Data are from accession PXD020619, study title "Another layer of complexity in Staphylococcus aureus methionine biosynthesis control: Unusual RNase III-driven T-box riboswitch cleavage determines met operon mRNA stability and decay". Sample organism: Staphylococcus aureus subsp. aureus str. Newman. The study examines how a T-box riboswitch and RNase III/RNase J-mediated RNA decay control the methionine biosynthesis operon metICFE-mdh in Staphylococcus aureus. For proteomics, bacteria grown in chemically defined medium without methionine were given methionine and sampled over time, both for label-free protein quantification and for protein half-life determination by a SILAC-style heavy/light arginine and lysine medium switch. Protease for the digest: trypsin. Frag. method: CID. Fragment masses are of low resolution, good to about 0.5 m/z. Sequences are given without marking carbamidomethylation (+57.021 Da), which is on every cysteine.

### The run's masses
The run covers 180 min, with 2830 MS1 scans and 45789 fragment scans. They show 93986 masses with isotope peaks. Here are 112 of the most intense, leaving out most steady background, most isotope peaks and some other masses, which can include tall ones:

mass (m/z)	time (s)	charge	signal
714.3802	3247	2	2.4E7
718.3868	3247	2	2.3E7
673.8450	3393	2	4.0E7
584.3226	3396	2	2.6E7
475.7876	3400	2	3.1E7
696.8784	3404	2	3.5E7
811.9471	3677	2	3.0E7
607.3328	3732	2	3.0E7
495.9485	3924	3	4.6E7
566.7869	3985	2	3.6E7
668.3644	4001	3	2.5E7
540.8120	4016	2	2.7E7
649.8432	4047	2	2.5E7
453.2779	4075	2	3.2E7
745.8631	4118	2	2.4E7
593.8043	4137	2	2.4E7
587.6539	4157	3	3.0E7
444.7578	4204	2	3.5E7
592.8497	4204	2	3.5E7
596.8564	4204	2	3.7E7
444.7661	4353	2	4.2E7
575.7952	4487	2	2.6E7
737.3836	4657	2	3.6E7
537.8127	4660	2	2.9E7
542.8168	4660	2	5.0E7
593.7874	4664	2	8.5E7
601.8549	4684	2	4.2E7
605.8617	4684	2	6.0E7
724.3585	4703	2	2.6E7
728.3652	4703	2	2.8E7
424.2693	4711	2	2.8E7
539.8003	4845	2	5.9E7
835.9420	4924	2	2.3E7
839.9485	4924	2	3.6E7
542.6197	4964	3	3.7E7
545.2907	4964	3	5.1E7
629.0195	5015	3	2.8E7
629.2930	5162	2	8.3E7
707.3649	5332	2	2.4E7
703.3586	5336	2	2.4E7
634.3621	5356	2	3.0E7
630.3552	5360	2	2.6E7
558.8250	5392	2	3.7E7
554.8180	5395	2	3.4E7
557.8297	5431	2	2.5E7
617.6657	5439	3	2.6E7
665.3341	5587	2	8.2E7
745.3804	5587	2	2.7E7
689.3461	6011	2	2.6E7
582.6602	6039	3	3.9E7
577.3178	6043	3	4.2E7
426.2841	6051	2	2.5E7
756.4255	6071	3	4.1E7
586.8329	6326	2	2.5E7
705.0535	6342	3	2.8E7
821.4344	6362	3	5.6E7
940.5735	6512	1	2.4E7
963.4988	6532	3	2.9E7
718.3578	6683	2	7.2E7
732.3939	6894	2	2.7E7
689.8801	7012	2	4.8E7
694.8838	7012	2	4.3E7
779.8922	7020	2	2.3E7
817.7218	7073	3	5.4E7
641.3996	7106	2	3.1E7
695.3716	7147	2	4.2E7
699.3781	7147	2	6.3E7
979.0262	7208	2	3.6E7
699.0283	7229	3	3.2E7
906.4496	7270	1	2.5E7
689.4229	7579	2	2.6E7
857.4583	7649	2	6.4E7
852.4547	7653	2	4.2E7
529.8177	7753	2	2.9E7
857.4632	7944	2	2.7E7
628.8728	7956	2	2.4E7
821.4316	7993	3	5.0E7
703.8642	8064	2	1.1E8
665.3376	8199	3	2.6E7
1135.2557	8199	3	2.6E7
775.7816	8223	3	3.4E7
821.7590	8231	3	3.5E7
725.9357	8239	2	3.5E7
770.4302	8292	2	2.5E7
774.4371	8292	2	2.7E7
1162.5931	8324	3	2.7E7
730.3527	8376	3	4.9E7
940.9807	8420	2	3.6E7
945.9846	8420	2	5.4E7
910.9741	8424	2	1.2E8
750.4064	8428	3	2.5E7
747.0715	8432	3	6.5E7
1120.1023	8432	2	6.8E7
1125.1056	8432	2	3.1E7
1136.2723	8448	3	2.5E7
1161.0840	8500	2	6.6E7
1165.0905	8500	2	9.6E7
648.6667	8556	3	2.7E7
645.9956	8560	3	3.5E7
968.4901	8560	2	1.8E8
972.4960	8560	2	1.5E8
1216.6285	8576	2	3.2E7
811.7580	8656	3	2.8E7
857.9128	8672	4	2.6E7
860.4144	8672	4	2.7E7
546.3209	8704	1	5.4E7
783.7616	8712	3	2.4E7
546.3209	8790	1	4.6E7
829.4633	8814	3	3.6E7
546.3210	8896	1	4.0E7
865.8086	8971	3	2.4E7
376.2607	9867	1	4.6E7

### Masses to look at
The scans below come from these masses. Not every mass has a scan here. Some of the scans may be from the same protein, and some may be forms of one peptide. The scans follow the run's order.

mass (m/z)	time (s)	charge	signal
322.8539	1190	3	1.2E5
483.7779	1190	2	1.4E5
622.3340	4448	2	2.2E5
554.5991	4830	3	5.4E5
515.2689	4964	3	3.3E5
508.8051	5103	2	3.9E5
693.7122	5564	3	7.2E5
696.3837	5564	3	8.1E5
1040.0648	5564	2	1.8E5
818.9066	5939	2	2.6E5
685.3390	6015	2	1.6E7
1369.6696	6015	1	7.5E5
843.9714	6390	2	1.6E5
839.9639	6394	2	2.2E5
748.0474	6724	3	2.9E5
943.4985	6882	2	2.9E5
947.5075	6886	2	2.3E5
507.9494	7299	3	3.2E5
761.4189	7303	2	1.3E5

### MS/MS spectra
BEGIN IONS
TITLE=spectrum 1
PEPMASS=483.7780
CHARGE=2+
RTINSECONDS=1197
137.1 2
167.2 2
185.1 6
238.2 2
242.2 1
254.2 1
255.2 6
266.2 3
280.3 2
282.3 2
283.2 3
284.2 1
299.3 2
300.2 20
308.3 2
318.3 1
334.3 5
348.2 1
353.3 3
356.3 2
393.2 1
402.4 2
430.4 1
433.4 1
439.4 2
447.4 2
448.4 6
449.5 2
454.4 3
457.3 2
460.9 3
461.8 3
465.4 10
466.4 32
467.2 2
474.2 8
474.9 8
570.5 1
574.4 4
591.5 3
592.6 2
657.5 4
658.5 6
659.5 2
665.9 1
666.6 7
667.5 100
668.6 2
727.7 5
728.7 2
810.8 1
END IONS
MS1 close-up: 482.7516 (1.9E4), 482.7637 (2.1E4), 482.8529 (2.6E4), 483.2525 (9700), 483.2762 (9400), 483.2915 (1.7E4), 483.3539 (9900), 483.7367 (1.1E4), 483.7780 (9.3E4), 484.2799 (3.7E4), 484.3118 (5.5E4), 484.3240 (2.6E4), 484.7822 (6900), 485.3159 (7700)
Identified fragments:
- 185.1: y1
- 356.3: y3
- 457.3: y4
- 667.5: y6
- 334.3: y6(2+)
- 300.2: b2
- 282.3: b2-H2O
- 283.2: b2-NH3
- 474.9: prec-H2O(2+)
- 668.6: y6 M+1
Sequence: YK[Label:13C(6)15N(2)]PITNGR[Label:13C(6)15N(4)] - near certain, 99%

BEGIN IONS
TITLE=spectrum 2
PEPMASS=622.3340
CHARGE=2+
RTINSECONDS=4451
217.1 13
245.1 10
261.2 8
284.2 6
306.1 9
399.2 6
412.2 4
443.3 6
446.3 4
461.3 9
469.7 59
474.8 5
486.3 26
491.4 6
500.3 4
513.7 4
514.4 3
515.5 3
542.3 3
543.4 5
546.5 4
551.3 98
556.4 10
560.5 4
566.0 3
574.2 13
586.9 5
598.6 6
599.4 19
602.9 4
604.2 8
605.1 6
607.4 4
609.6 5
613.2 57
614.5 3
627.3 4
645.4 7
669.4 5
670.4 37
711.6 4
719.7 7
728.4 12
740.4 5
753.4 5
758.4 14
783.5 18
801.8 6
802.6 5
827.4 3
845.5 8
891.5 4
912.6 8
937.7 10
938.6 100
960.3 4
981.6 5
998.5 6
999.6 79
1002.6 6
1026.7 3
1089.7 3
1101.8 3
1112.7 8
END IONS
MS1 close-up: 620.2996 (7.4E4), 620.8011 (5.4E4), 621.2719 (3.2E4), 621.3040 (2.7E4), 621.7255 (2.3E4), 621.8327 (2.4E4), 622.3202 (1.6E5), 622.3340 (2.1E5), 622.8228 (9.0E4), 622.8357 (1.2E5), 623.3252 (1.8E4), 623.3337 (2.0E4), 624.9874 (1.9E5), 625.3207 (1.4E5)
Identified fragments:
- 543.4: y5
- 614.5: y6
- 728.4: y7
- 938.6: y9
- 469.7: y9(2+)
- 1101.8: y10
- 551.3: y10(2+)
- 306.1: b3
- 1002.6: b10
- 1089.7: b11
- 613.2: prec-H2O(2+)
Sequence: AAYPINAMGISK[Label:13C(6)15N(2)] - near certain, 98%

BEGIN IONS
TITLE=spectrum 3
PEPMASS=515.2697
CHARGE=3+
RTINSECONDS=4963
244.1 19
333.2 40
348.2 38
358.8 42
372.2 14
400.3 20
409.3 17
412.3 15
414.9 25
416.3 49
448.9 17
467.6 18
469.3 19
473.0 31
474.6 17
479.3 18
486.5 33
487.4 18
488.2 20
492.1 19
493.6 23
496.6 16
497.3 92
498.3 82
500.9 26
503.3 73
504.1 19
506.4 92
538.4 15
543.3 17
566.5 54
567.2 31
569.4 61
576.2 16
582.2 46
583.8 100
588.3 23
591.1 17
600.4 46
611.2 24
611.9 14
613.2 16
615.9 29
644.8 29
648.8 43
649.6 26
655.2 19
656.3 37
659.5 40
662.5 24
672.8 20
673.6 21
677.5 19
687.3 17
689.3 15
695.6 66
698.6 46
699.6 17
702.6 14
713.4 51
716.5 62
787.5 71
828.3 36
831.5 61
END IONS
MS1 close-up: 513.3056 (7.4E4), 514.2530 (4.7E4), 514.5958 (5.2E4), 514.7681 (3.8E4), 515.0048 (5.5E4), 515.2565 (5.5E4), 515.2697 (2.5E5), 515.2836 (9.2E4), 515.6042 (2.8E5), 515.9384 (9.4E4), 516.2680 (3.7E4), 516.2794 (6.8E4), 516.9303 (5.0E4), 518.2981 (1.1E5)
Identified fragments:
- 569.4: y5
- 716.5: y6
- 358.8: y6(2+)
- 831.5: y7
- 416.3: y7(2+)
- 473.0: y8(2+)
- 567.2: y10(2+)
- 689.3: y12(2+)
- 412.3: b3
- 600.4: b5
- 713.4: b6
- 828.3: b7
- 414.9: b7(2+)
- 488.2: b8(2+)
- 588.3: b10(2+)
- 644.8: b11(2+)
- 695.6: b12(2+)
Sequence: R[Label:13C(6)15N(4)]NMTSLDFAEITK[Label:13C(6)15N(2)] - near certain, 99%

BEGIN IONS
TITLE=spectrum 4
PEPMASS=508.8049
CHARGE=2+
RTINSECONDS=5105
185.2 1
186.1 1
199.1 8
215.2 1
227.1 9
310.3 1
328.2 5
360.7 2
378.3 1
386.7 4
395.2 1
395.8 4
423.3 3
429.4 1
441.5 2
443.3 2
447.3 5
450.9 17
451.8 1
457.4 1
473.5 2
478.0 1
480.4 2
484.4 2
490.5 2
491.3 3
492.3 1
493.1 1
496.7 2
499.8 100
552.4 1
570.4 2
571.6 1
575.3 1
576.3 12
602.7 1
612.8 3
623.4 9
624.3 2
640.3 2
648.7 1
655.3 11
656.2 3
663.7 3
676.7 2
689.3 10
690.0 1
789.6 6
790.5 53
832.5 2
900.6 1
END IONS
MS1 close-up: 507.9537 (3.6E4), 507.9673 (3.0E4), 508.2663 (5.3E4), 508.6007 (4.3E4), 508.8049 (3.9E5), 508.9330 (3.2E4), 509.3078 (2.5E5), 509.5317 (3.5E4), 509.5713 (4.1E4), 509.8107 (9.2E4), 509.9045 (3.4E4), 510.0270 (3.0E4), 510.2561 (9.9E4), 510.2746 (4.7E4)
Identified fragments:
- 447.3: y3
- 576.3: y4
- 689.3: y5
- 790.5: y6
- 395.8: y6(2+)
- 227.1: b2
- 328.2: b3
- 570.4: b5
- 386.7: y6-H2O(2+)
- 423.3: b4-H2O
- 199.1: a2
- 499.8: prec-H2O(2+)
- 571.6: b5 M+1
Sequence: LLTLEYVR[Label:13C(6)15N(4)] - near certain, 99%

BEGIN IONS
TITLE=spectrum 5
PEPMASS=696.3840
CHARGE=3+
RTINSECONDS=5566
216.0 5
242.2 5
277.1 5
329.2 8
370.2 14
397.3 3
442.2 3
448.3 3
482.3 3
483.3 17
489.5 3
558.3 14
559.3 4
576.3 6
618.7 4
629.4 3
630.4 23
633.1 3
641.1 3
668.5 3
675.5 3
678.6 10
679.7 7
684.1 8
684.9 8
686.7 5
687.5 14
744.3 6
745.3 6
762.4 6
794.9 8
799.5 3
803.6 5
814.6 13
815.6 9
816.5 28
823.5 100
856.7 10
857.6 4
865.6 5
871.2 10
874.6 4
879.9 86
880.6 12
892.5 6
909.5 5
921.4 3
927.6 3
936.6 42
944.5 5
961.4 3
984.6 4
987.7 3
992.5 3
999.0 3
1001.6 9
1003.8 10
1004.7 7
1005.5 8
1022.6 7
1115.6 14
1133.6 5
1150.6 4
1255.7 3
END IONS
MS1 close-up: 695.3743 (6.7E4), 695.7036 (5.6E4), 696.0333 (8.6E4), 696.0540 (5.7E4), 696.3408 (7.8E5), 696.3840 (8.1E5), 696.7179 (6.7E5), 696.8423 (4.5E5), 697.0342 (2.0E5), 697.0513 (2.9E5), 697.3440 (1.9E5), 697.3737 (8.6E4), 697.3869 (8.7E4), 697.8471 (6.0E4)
Identified fragments:
- 744.3: y13(2+)
- 794.9: y14(2+)
- 823.5: y15(2+)
- 879.9: y16(2+)
- 936.6: y17(2+)
- 216.0: b2
- 329.2: b3
- 442.2: b4
- 799.5: y7-H2O
- 814.6: y15-H2O(2+)
- 871.2: y16-H2O(2+)
- 482.3: b5-NH3
Sequence: TNIIGTENVLQSAIHQNVK[Label:13C(6)15N(2)] - very likely, 90%

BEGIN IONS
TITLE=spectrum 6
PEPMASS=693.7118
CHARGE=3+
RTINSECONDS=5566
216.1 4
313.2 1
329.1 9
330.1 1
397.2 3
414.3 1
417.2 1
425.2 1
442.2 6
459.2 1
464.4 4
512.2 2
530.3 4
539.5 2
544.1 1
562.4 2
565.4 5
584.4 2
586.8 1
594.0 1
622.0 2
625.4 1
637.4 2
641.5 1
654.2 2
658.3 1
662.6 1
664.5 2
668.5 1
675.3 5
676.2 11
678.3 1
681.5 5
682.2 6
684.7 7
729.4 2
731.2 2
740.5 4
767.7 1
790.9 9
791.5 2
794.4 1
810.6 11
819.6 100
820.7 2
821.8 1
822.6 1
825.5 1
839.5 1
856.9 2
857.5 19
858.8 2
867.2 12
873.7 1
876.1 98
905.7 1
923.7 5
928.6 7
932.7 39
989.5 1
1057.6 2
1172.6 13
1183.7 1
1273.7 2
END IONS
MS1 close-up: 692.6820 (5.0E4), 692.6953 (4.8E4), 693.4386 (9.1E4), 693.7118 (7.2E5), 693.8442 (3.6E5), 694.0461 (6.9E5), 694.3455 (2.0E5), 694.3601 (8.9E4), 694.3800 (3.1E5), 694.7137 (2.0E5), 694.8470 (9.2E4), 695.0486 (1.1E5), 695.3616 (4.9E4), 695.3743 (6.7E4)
Relative to scan 5, the neutral mass is about 8.02 Da lighter. The peaks in common include scan 5's b2, b3 and b4. Shifted by that mass, divided by the ion's charge: scan 5's y13(2+) to 740.5, y14(2+) to 790.9, y15(2+) to 819.6, y16(2+) to 876.1, y17(2+) to 932.7.
Identified fragments:
- 676.2: y12(2+)
- 740.5: y13(2+)
- 790.9: y14(2+)
- 819.6: y15(2+)
- 876.1: y16(2+)
- 584.4: y16(3+)
- 932.7: y17(2+)
- 622.0: y17(3+)
- 216.1: b2
- 329.1: b3
- 442.2: b4
- 810.6: y15-H2O(2+)
- 867.2: y16-H2O(2+)
- 923.7: y17-H2O(2+)
Sequence: TNIIGTENVLQSAIHQNVK - near certain, 99%

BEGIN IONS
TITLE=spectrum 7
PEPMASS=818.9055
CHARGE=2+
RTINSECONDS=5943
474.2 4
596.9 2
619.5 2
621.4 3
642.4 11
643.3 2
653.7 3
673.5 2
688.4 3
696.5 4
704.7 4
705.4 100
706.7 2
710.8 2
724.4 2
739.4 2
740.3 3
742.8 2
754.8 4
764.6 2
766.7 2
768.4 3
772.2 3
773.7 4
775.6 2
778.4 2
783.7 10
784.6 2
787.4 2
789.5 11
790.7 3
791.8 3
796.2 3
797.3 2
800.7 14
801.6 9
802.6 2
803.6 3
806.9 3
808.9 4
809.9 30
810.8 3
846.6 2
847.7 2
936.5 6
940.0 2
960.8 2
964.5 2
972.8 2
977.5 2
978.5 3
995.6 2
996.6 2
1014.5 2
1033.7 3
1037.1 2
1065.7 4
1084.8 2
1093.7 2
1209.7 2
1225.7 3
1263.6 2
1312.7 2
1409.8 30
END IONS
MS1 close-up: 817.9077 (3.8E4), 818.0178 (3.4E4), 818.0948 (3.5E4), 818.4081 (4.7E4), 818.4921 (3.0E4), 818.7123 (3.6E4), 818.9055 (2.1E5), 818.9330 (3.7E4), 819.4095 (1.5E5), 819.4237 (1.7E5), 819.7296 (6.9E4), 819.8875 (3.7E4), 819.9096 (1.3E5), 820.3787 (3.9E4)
Identified fragments:
- 642.4: y6
- 789.5: y7
- 936.5: y8
- 1065.7: y9
- 1225.7: y10
- 1312.7: y11
- 1409.8: y12
- 705.4: y12(2+)
- 995.6: b8
- 977.5: b8-H2O
- 978.5: b8-NH3
- 809.9: prec-H2O(2+)
- 643.3: y6 M+1
- 790.7: y7 M+1
Sequence: QVPSCEFFPVEAVK - near certain, 99%

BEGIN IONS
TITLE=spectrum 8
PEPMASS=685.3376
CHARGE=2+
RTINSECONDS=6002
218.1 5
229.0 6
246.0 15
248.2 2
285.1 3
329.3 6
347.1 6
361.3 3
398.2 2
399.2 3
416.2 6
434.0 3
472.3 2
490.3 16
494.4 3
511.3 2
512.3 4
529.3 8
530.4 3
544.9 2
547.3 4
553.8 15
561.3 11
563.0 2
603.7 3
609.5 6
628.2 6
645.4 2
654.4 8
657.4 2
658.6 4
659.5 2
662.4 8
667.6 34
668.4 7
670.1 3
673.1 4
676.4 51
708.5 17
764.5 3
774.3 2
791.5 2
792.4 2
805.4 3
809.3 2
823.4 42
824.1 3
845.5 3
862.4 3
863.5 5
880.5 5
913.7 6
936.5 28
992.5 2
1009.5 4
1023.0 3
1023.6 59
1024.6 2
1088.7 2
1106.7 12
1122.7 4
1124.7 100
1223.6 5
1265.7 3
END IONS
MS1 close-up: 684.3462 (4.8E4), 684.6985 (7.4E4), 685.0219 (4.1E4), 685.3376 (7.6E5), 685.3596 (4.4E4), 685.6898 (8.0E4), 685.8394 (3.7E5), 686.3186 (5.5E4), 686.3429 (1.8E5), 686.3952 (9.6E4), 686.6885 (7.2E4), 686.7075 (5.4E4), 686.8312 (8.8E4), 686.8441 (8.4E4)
Identified fragments:
- 248.2: y2
- 361.3: y3
- 490.3: y4
- 561.3: y5
- 708.5: y6
- 823.4: y7
- 936.5: y8
- 1023.6: y9
- 512.3: y9(2+)
- 1124.7: y10
- 563.0: y10(2+)
- 246.0: b2
- 347.1: b3
- 547.3: b5
- 662.4: b6
- 809.3: b7
- 880.5: b8
- 1009.5: b9
- 1122.7: b10
- 1223.6: b11
- 472.3: y4-H2O
- 805.4: y7-H2O
- 1106.7: y10-H2O
- 553.8: y10-H2O(2+)
- 329.3: b3-H2O
- 416.2: b4-H2O
- 529.3: b5-H2O
- 645.4: b6-NH3
- 792.4: b7-NH3
- 862.4: b8-H2O
- 863.5: b8-NH3
- 992.5: b9-NH3
- 218.1: a2
- 676.4: prec-H2O(2+)
- 1024.6: y9 M+1
Sequence: NMTSLDFAEITK - near certain, 99%

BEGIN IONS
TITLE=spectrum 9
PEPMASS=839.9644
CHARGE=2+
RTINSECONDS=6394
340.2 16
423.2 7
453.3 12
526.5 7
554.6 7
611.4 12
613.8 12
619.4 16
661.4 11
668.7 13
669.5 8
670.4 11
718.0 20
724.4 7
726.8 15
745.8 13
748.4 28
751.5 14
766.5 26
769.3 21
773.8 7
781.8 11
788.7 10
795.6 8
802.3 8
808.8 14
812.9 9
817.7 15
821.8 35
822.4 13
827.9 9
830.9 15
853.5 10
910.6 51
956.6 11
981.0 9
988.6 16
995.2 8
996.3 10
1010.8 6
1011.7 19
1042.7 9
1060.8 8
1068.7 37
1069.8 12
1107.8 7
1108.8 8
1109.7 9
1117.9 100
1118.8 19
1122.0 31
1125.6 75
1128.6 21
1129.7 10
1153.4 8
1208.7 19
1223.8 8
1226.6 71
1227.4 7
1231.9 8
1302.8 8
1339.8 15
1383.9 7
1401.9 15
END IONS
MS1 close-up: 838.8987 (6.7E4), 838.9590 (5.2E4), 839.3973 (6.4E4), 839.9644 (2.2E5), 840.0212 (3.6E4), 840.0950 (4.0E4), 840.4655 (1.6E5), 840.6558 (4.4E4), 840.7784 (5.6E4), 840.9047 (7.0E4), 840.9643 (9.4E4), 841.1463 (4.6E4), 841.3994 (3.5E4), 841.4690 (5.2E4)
Identified fragments:
- 619.4: y6
- 766.5: y7
- 853.5: y8
- 910.6: y9
- 1011.7: y10
- 1068.7: y11
- 1125.6: y12
- 1226.6: y13
- 613.8: y13(2+)
- 1339.8: y14
- 670.4: y14(2+)
- 340.2: b3
- 453.3: b4
- 554.6: b5
- 611.4: b6
- 668.7: b7
- 1060.8: b11
- 1117.9: b12
- 1231.9: b13
- 1302.8: b14
- 1401.9: b15
- 748.4: y7-H2O
- 1107.8: y12-H2O
- 1208.7: y13-H2O
- 751.5: b8-H2O
- 1042.7: b11-H2O
- 1383.9: b15-H2O
- 526.5: a5
- 830.9: prec-H2O(2+)
- 1069.8: y11 M+1
- 1118.8: b12 M+1
Sequence: ILLITGGTGSFGNAVMK - near certain, 99%

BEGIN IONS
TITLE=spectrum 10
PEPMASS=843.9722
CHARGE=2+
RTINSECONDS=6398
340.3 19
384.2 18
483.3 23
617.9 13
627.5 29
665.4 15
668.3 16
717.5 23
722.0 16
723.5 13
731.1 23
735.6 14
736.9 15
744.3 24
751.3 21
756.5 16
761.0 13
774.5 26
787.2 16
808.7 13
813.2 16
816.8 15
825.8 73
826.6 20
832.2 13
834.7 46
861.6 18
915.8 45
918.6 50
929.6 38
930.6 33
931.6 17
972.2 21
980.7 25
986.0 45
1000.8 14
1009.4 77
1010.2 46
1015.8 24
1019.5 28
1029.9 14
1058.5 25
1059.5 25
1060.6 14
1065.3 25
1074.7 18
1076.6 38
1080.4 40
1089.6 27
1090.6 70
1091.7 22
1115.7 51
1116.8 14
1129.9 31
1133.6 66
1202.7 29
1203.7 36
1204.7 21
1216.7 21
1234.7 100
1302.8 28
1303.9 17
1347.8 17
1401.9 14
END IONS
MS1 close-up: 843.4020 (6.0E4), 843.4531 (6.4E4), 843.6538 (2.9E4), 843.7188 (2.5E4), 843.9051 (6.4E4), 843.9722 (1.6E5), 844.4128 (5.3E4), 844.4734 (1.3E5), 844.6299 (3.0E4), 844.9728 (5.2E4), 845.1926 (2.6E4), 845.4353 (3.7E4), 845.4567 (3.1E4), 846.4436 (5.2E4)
Against scan 9, this peptide measures about 8.02 Da heavier. Recurring here: that scan's b3, b14 and b15. Moved by the same mass: that scan's y6 to 627.5, y7 to 774.5, y8 to 861.6, y9 to 918.6, y10 to 1019.5.
Identified fragments:
- 627.5: y6
- 774.5: y7
- 861.6: y8
- 918.6: y9
- 1019.5: y10
- 1076.6: y11
- 1133.6: y12
- 1234.7: y13
- 617.9: y13(2+)
- 1347.8: y14
- 731.1: y15(2+)
- 340.3: b3
- 1302.8: b14
- 1401.9: b15
- 756.5: y7-H2O
- 1216.7: y13-H2O
- 808.7: b9-H2O
- 834.7: prec-H2O(2+)
- 1303.9: b14 M+1
Sequence: ILLITGGTGSFGNAVMK[Label:13C(6)15N(2)] - near certain, 99%

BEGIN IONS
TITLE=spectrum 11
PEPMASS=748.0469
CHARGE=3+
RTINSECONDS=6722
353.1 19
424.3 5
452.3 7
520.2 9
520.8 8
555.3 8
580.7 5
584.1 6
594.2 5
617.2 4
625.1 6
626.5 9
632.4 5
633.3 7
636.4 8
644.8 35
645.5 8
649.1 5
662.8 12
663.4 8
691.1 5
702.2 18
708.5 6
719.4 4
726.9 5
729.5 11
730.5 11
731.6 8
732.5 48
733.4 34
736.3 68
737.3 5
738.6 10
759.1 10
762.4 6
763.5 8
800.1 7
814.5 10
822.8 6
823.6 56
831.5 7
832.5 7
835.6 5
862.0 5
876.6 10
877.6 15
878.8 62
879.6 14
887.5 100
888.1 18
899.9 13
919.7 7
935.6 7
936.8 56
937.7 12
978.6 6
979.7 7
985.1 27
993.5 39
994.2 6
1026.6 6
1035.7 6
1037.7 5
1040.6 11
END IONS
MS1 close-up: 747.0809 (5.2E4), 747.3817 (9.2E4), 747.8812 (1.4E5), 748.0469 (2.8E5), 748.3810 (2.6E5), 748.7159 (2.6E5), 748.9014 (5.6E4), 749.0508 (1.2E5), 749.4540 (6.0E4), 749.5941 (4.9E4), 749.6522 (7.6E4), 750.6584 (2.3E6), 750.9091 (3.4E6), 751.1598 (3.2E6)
Identified fragments:
- 555.3: y5
- 626.5: y6
- 763.5: y7
- 877.6: y8
- 1040.6: y9
- 520.8: y9(2+)
- 644.8: y11(2+)
- 702.2: y12(2+)
- 759.1: y13(2+)
- 823.6: y14(2+)
- 887.5: y15(2+)
- 936.8: y16(2+)
- 993.5: y17(2+)
- 662.8: y17(3+)
- 814.5: y14-H2O(2+)
- 353.1: b3-NH3
- 452.3: b4-NH3
- 708.5: b6-H2O
- 899.9: b15-H2O(2+)
Sequence: QQLVQELDTFYNHAEAVTK[Label:13C(6)15N(2)] - near certain, 99%

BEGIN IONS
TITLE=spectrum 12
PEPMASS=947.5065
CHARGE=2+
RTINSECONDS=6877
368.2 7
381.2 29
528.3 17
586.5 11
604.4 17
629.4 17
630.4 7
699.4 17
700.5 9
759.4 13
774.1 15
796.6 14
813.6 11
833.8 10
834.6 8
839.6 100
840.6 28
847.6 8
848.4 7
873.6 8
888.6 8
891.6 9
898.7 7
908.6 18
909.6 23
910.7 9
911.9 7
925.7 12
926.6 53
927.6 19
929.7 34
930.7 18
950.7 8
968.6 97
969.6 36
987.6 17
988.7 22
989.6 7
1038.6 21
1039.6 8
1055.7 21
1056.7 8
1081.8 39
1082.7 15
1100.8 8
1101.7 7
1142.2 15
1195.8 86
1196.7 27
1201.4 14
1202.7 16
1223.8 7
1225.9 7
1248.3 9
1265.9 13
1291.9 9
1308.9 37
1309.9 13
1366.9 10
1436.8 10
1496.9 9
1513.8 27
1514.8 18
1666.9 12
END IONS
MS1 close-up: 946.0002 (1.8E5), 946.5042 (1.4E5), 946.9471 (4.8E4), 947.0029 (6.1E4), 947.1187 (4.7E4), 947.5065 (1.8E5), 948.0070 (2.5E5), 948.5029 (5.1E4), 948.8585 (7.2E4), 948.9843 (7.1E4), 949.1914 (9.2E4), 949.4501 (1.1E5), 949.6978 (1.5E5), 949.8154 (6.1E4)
Identified fragments:
- 381.2: y3
- 528.3: y4
- 629.4: y5
- 839.6: y7
- 968.6: y8
- 1081.8: y9
- 1195.8: y10
- 1308.9: y11
- 1436.8: y12
- 847.6: y14(2+)
- 586.5: b5
- 699.4: b6
- 813.6: b7
- 926.6: b8
- 1055.7: b9
- 1366.9: b12
- 1513.8: b13
- 950.7: y8-H2O
- 1291.9: y11-NH3
- 774.1: y13-H2O(2+)
- 796.6: b7-NH3
- 908.6: b8-H2O
- 909.6: b8-NH3
- 1038.6: b9-NH3
- 1496.9: b13-NH3
- 898.7: a8
- 630.4: y5 M+1
- 700.5: b6 M+1
- 840.6: y7 M+1
- 910.7: b8-NH3 M+1
- 927.6: b8 M+1
- 969.6: y8 M+1
- 1039.6: b9-NH3 M+1
- 1056.7: b9 M+1
- 1082.7: y9 M+1
- 1196.7: y10 M+1
- 1309.9: y11 M+1
- 1514.8: b13 M+1
Sequence: SLEQQLNIEPITFPEK[Label:13C(6)15N(2)] - near certain, 99%

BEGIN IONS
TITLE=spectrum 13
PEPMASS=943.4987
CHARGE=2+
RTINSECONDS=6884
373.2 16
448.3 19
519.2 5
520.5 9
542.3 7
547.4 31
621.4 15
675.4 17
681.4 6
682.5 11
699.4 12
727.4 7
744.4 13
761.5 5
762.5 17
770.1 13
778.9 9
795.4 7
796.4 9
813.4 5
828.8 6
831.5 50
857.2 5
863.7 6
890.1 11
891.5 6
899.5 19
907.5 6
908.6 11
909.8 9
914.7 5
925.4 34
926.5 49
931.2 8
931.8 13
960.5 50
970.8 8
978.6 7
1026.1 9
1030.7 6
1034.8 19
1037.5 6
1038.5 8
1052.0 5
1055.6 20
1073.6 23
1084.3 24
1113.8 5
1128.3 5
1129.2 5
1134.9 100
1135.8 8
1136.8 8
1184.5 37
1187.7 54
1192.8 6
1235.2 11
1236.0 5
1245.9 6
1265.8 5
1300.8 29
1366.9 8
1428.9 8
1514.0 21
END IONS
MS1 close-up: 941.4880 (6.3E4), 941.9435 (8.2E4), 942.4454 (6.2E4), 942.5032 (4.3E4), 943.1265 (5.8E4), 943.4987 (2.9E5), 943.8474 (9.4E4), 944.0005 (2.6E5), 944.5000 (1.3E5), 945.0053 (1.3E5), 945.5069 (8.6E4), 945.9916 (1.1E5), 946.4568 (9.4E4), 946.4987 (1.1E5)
Against scan 12, the neutral mass is about 8.02 Da lighter. Recurring here: that scan's b6, b7, b8, b9, b12 and b13. Moved by the same mass: scan 12's y3 to 373.2, y4 to 520.5, y5 to 621.4, y7 to 831.5, y8 to 960.5.
Identified fragments:
- 373.2: y3
- 520.5: y4
- 621.4: y5
- 831.5: y7
- 960.5: y8
- 1073.6: y9
- 1187.7: y10
- 1300.8: y11
- 1428.9: y12
- 778.9: y13(2+)
- 699.4: b6
- 813.4: b7
- 926.5: b8
- 1055.6: b9
- 1265.8: b11
- 1366.9: b12
- 1514.0: b13
- 770.1: y13-H2O(2+)
- 681.4: b6-H2O
- 682.5: b6-NH3
- 795.4: b7-H2O
- 796.4: b7-NH3
- 1037.5: b9-H2O
- 1038.5: b9-NH3
Sequence: SLEQQLNIEPITFPEK - near certain, 99%

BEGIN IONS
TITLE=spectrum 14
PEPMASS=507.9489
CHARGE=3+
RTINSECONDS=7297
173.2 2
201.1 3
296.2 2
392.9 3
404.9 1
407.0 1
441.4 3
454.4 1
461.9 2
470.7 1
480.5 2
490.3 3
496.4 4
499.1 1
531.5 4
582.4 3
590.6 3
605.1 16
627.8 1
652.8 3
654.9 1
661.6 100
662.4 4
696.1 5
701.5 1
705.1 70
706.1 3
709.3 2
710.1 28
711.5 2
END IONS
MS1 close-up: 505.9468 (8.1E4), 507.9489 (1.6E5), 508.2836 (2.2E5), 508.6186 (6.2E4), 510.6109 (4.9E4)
Identified fragments:
- 582.4: y4
- 710.1: y5
- 531.5: y8(2+)
- 605.1: y9(2+)
- 661.6: y10(2+)
- 441.4: y10(3+)
- 705.1: y11(2+)
- 201.1: b2
- 696.1: y11-H2O(2+)
- 173.2: a2
Sequence: LSLFHDVQQWLK[Label:13C(6)15N(2)] - near certain, 99%

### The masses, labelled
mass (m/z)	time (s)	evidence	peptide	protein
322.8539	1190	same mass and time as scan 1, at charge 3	YK[Label:13C(6)15N(2)]PITNGR[Label:13C(6)15N(4)]	rplB
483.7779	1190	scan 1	YK[Label:13C(6)15N(2)]PITNGR[Label:13C(6)15N(4)]	rplB
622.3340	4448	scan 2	AAYPINAMGISK[Label:13C(6)15N(2)]	capE
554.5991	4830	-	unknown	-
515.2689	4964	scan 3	R[Label:13C(6)15N(4)]NMTSLDFAEITK[Label:13C(6)15N(2)]	rplB
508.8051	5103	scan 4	LLTLEYVR[Label:13C(6)15N(4)]	capE
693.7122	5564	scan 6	TNIIGTENVLQSAIHQNVK	capE
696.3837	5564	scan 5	TNIIGTENVLQSAIHQNVK[Label:13C(6)15N(2)]	capE
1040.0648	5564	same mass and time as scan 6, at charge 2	TNIIGTENVLQSAIHQNVK	capE
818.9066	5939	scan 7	QVPSCEFFPVEAVK	capE
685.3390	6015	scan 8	NMTSLDFAEITK	rplB
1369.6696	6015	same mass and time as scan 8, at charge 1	NMTSLDFAEITK	rplB
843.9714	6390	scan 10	ILLITGGTGSFGNAVMK[Label:13C(6)15N(2)]	capE
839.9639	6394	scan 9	ILLITGGTGSFGNAVMK	capE
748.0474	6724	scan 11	QQLVQELDTFYNHAEAVTK[Label:13C(6)15N(2)]	YhaN AAA domain-containing protein (A0A0H3K8Z9)
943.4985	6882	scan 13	SLEQQLNIEPITFPEK	YhaN AAA domain-containing protein (A0A0H3K8Z9)
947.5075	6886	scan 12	SLEQQLNIEPITFPEK[Label:13C(6)15N(2)]	YhaN AAA domain-containing protein (A0A0H3K8Z9)
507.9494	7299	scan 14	LSLFHDVQQWLK[Label:13C(6)15N(2)]	YhaN AAA domain-containing protein (A0A0H3K8Z9)
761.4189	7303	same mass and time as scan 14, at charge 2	LSLFHDVQQWLK[Label:13C(6)15N(2)]	YhaN AAA domain-containing protein (A0A0H3K8Z9)

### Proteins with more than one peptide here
- Scans 1, 3 and 8: 3 peptides of Large ribosomal subunit protein uL2 (rplB, A6QJ89). These scans cover residues 6-26 of its 277 residues.
- Scans 2, 4, 5, 6, 7, 9 and 10: 5 peptides of UDP-glucose 4-epimerase (capE, A0A0H3K6B9). These scans cover residues 6-22, 85-117, 127-138 and 324-331 of its 342 residues.
- Scans 11, 12, 13 and 14: 3 peptides of YhaN AAA domain-containing protein (NWMN_1735, A0A0H3K8Z9). These scans cover residues 254-269, 629-647 and 656-667 of its 978 residues.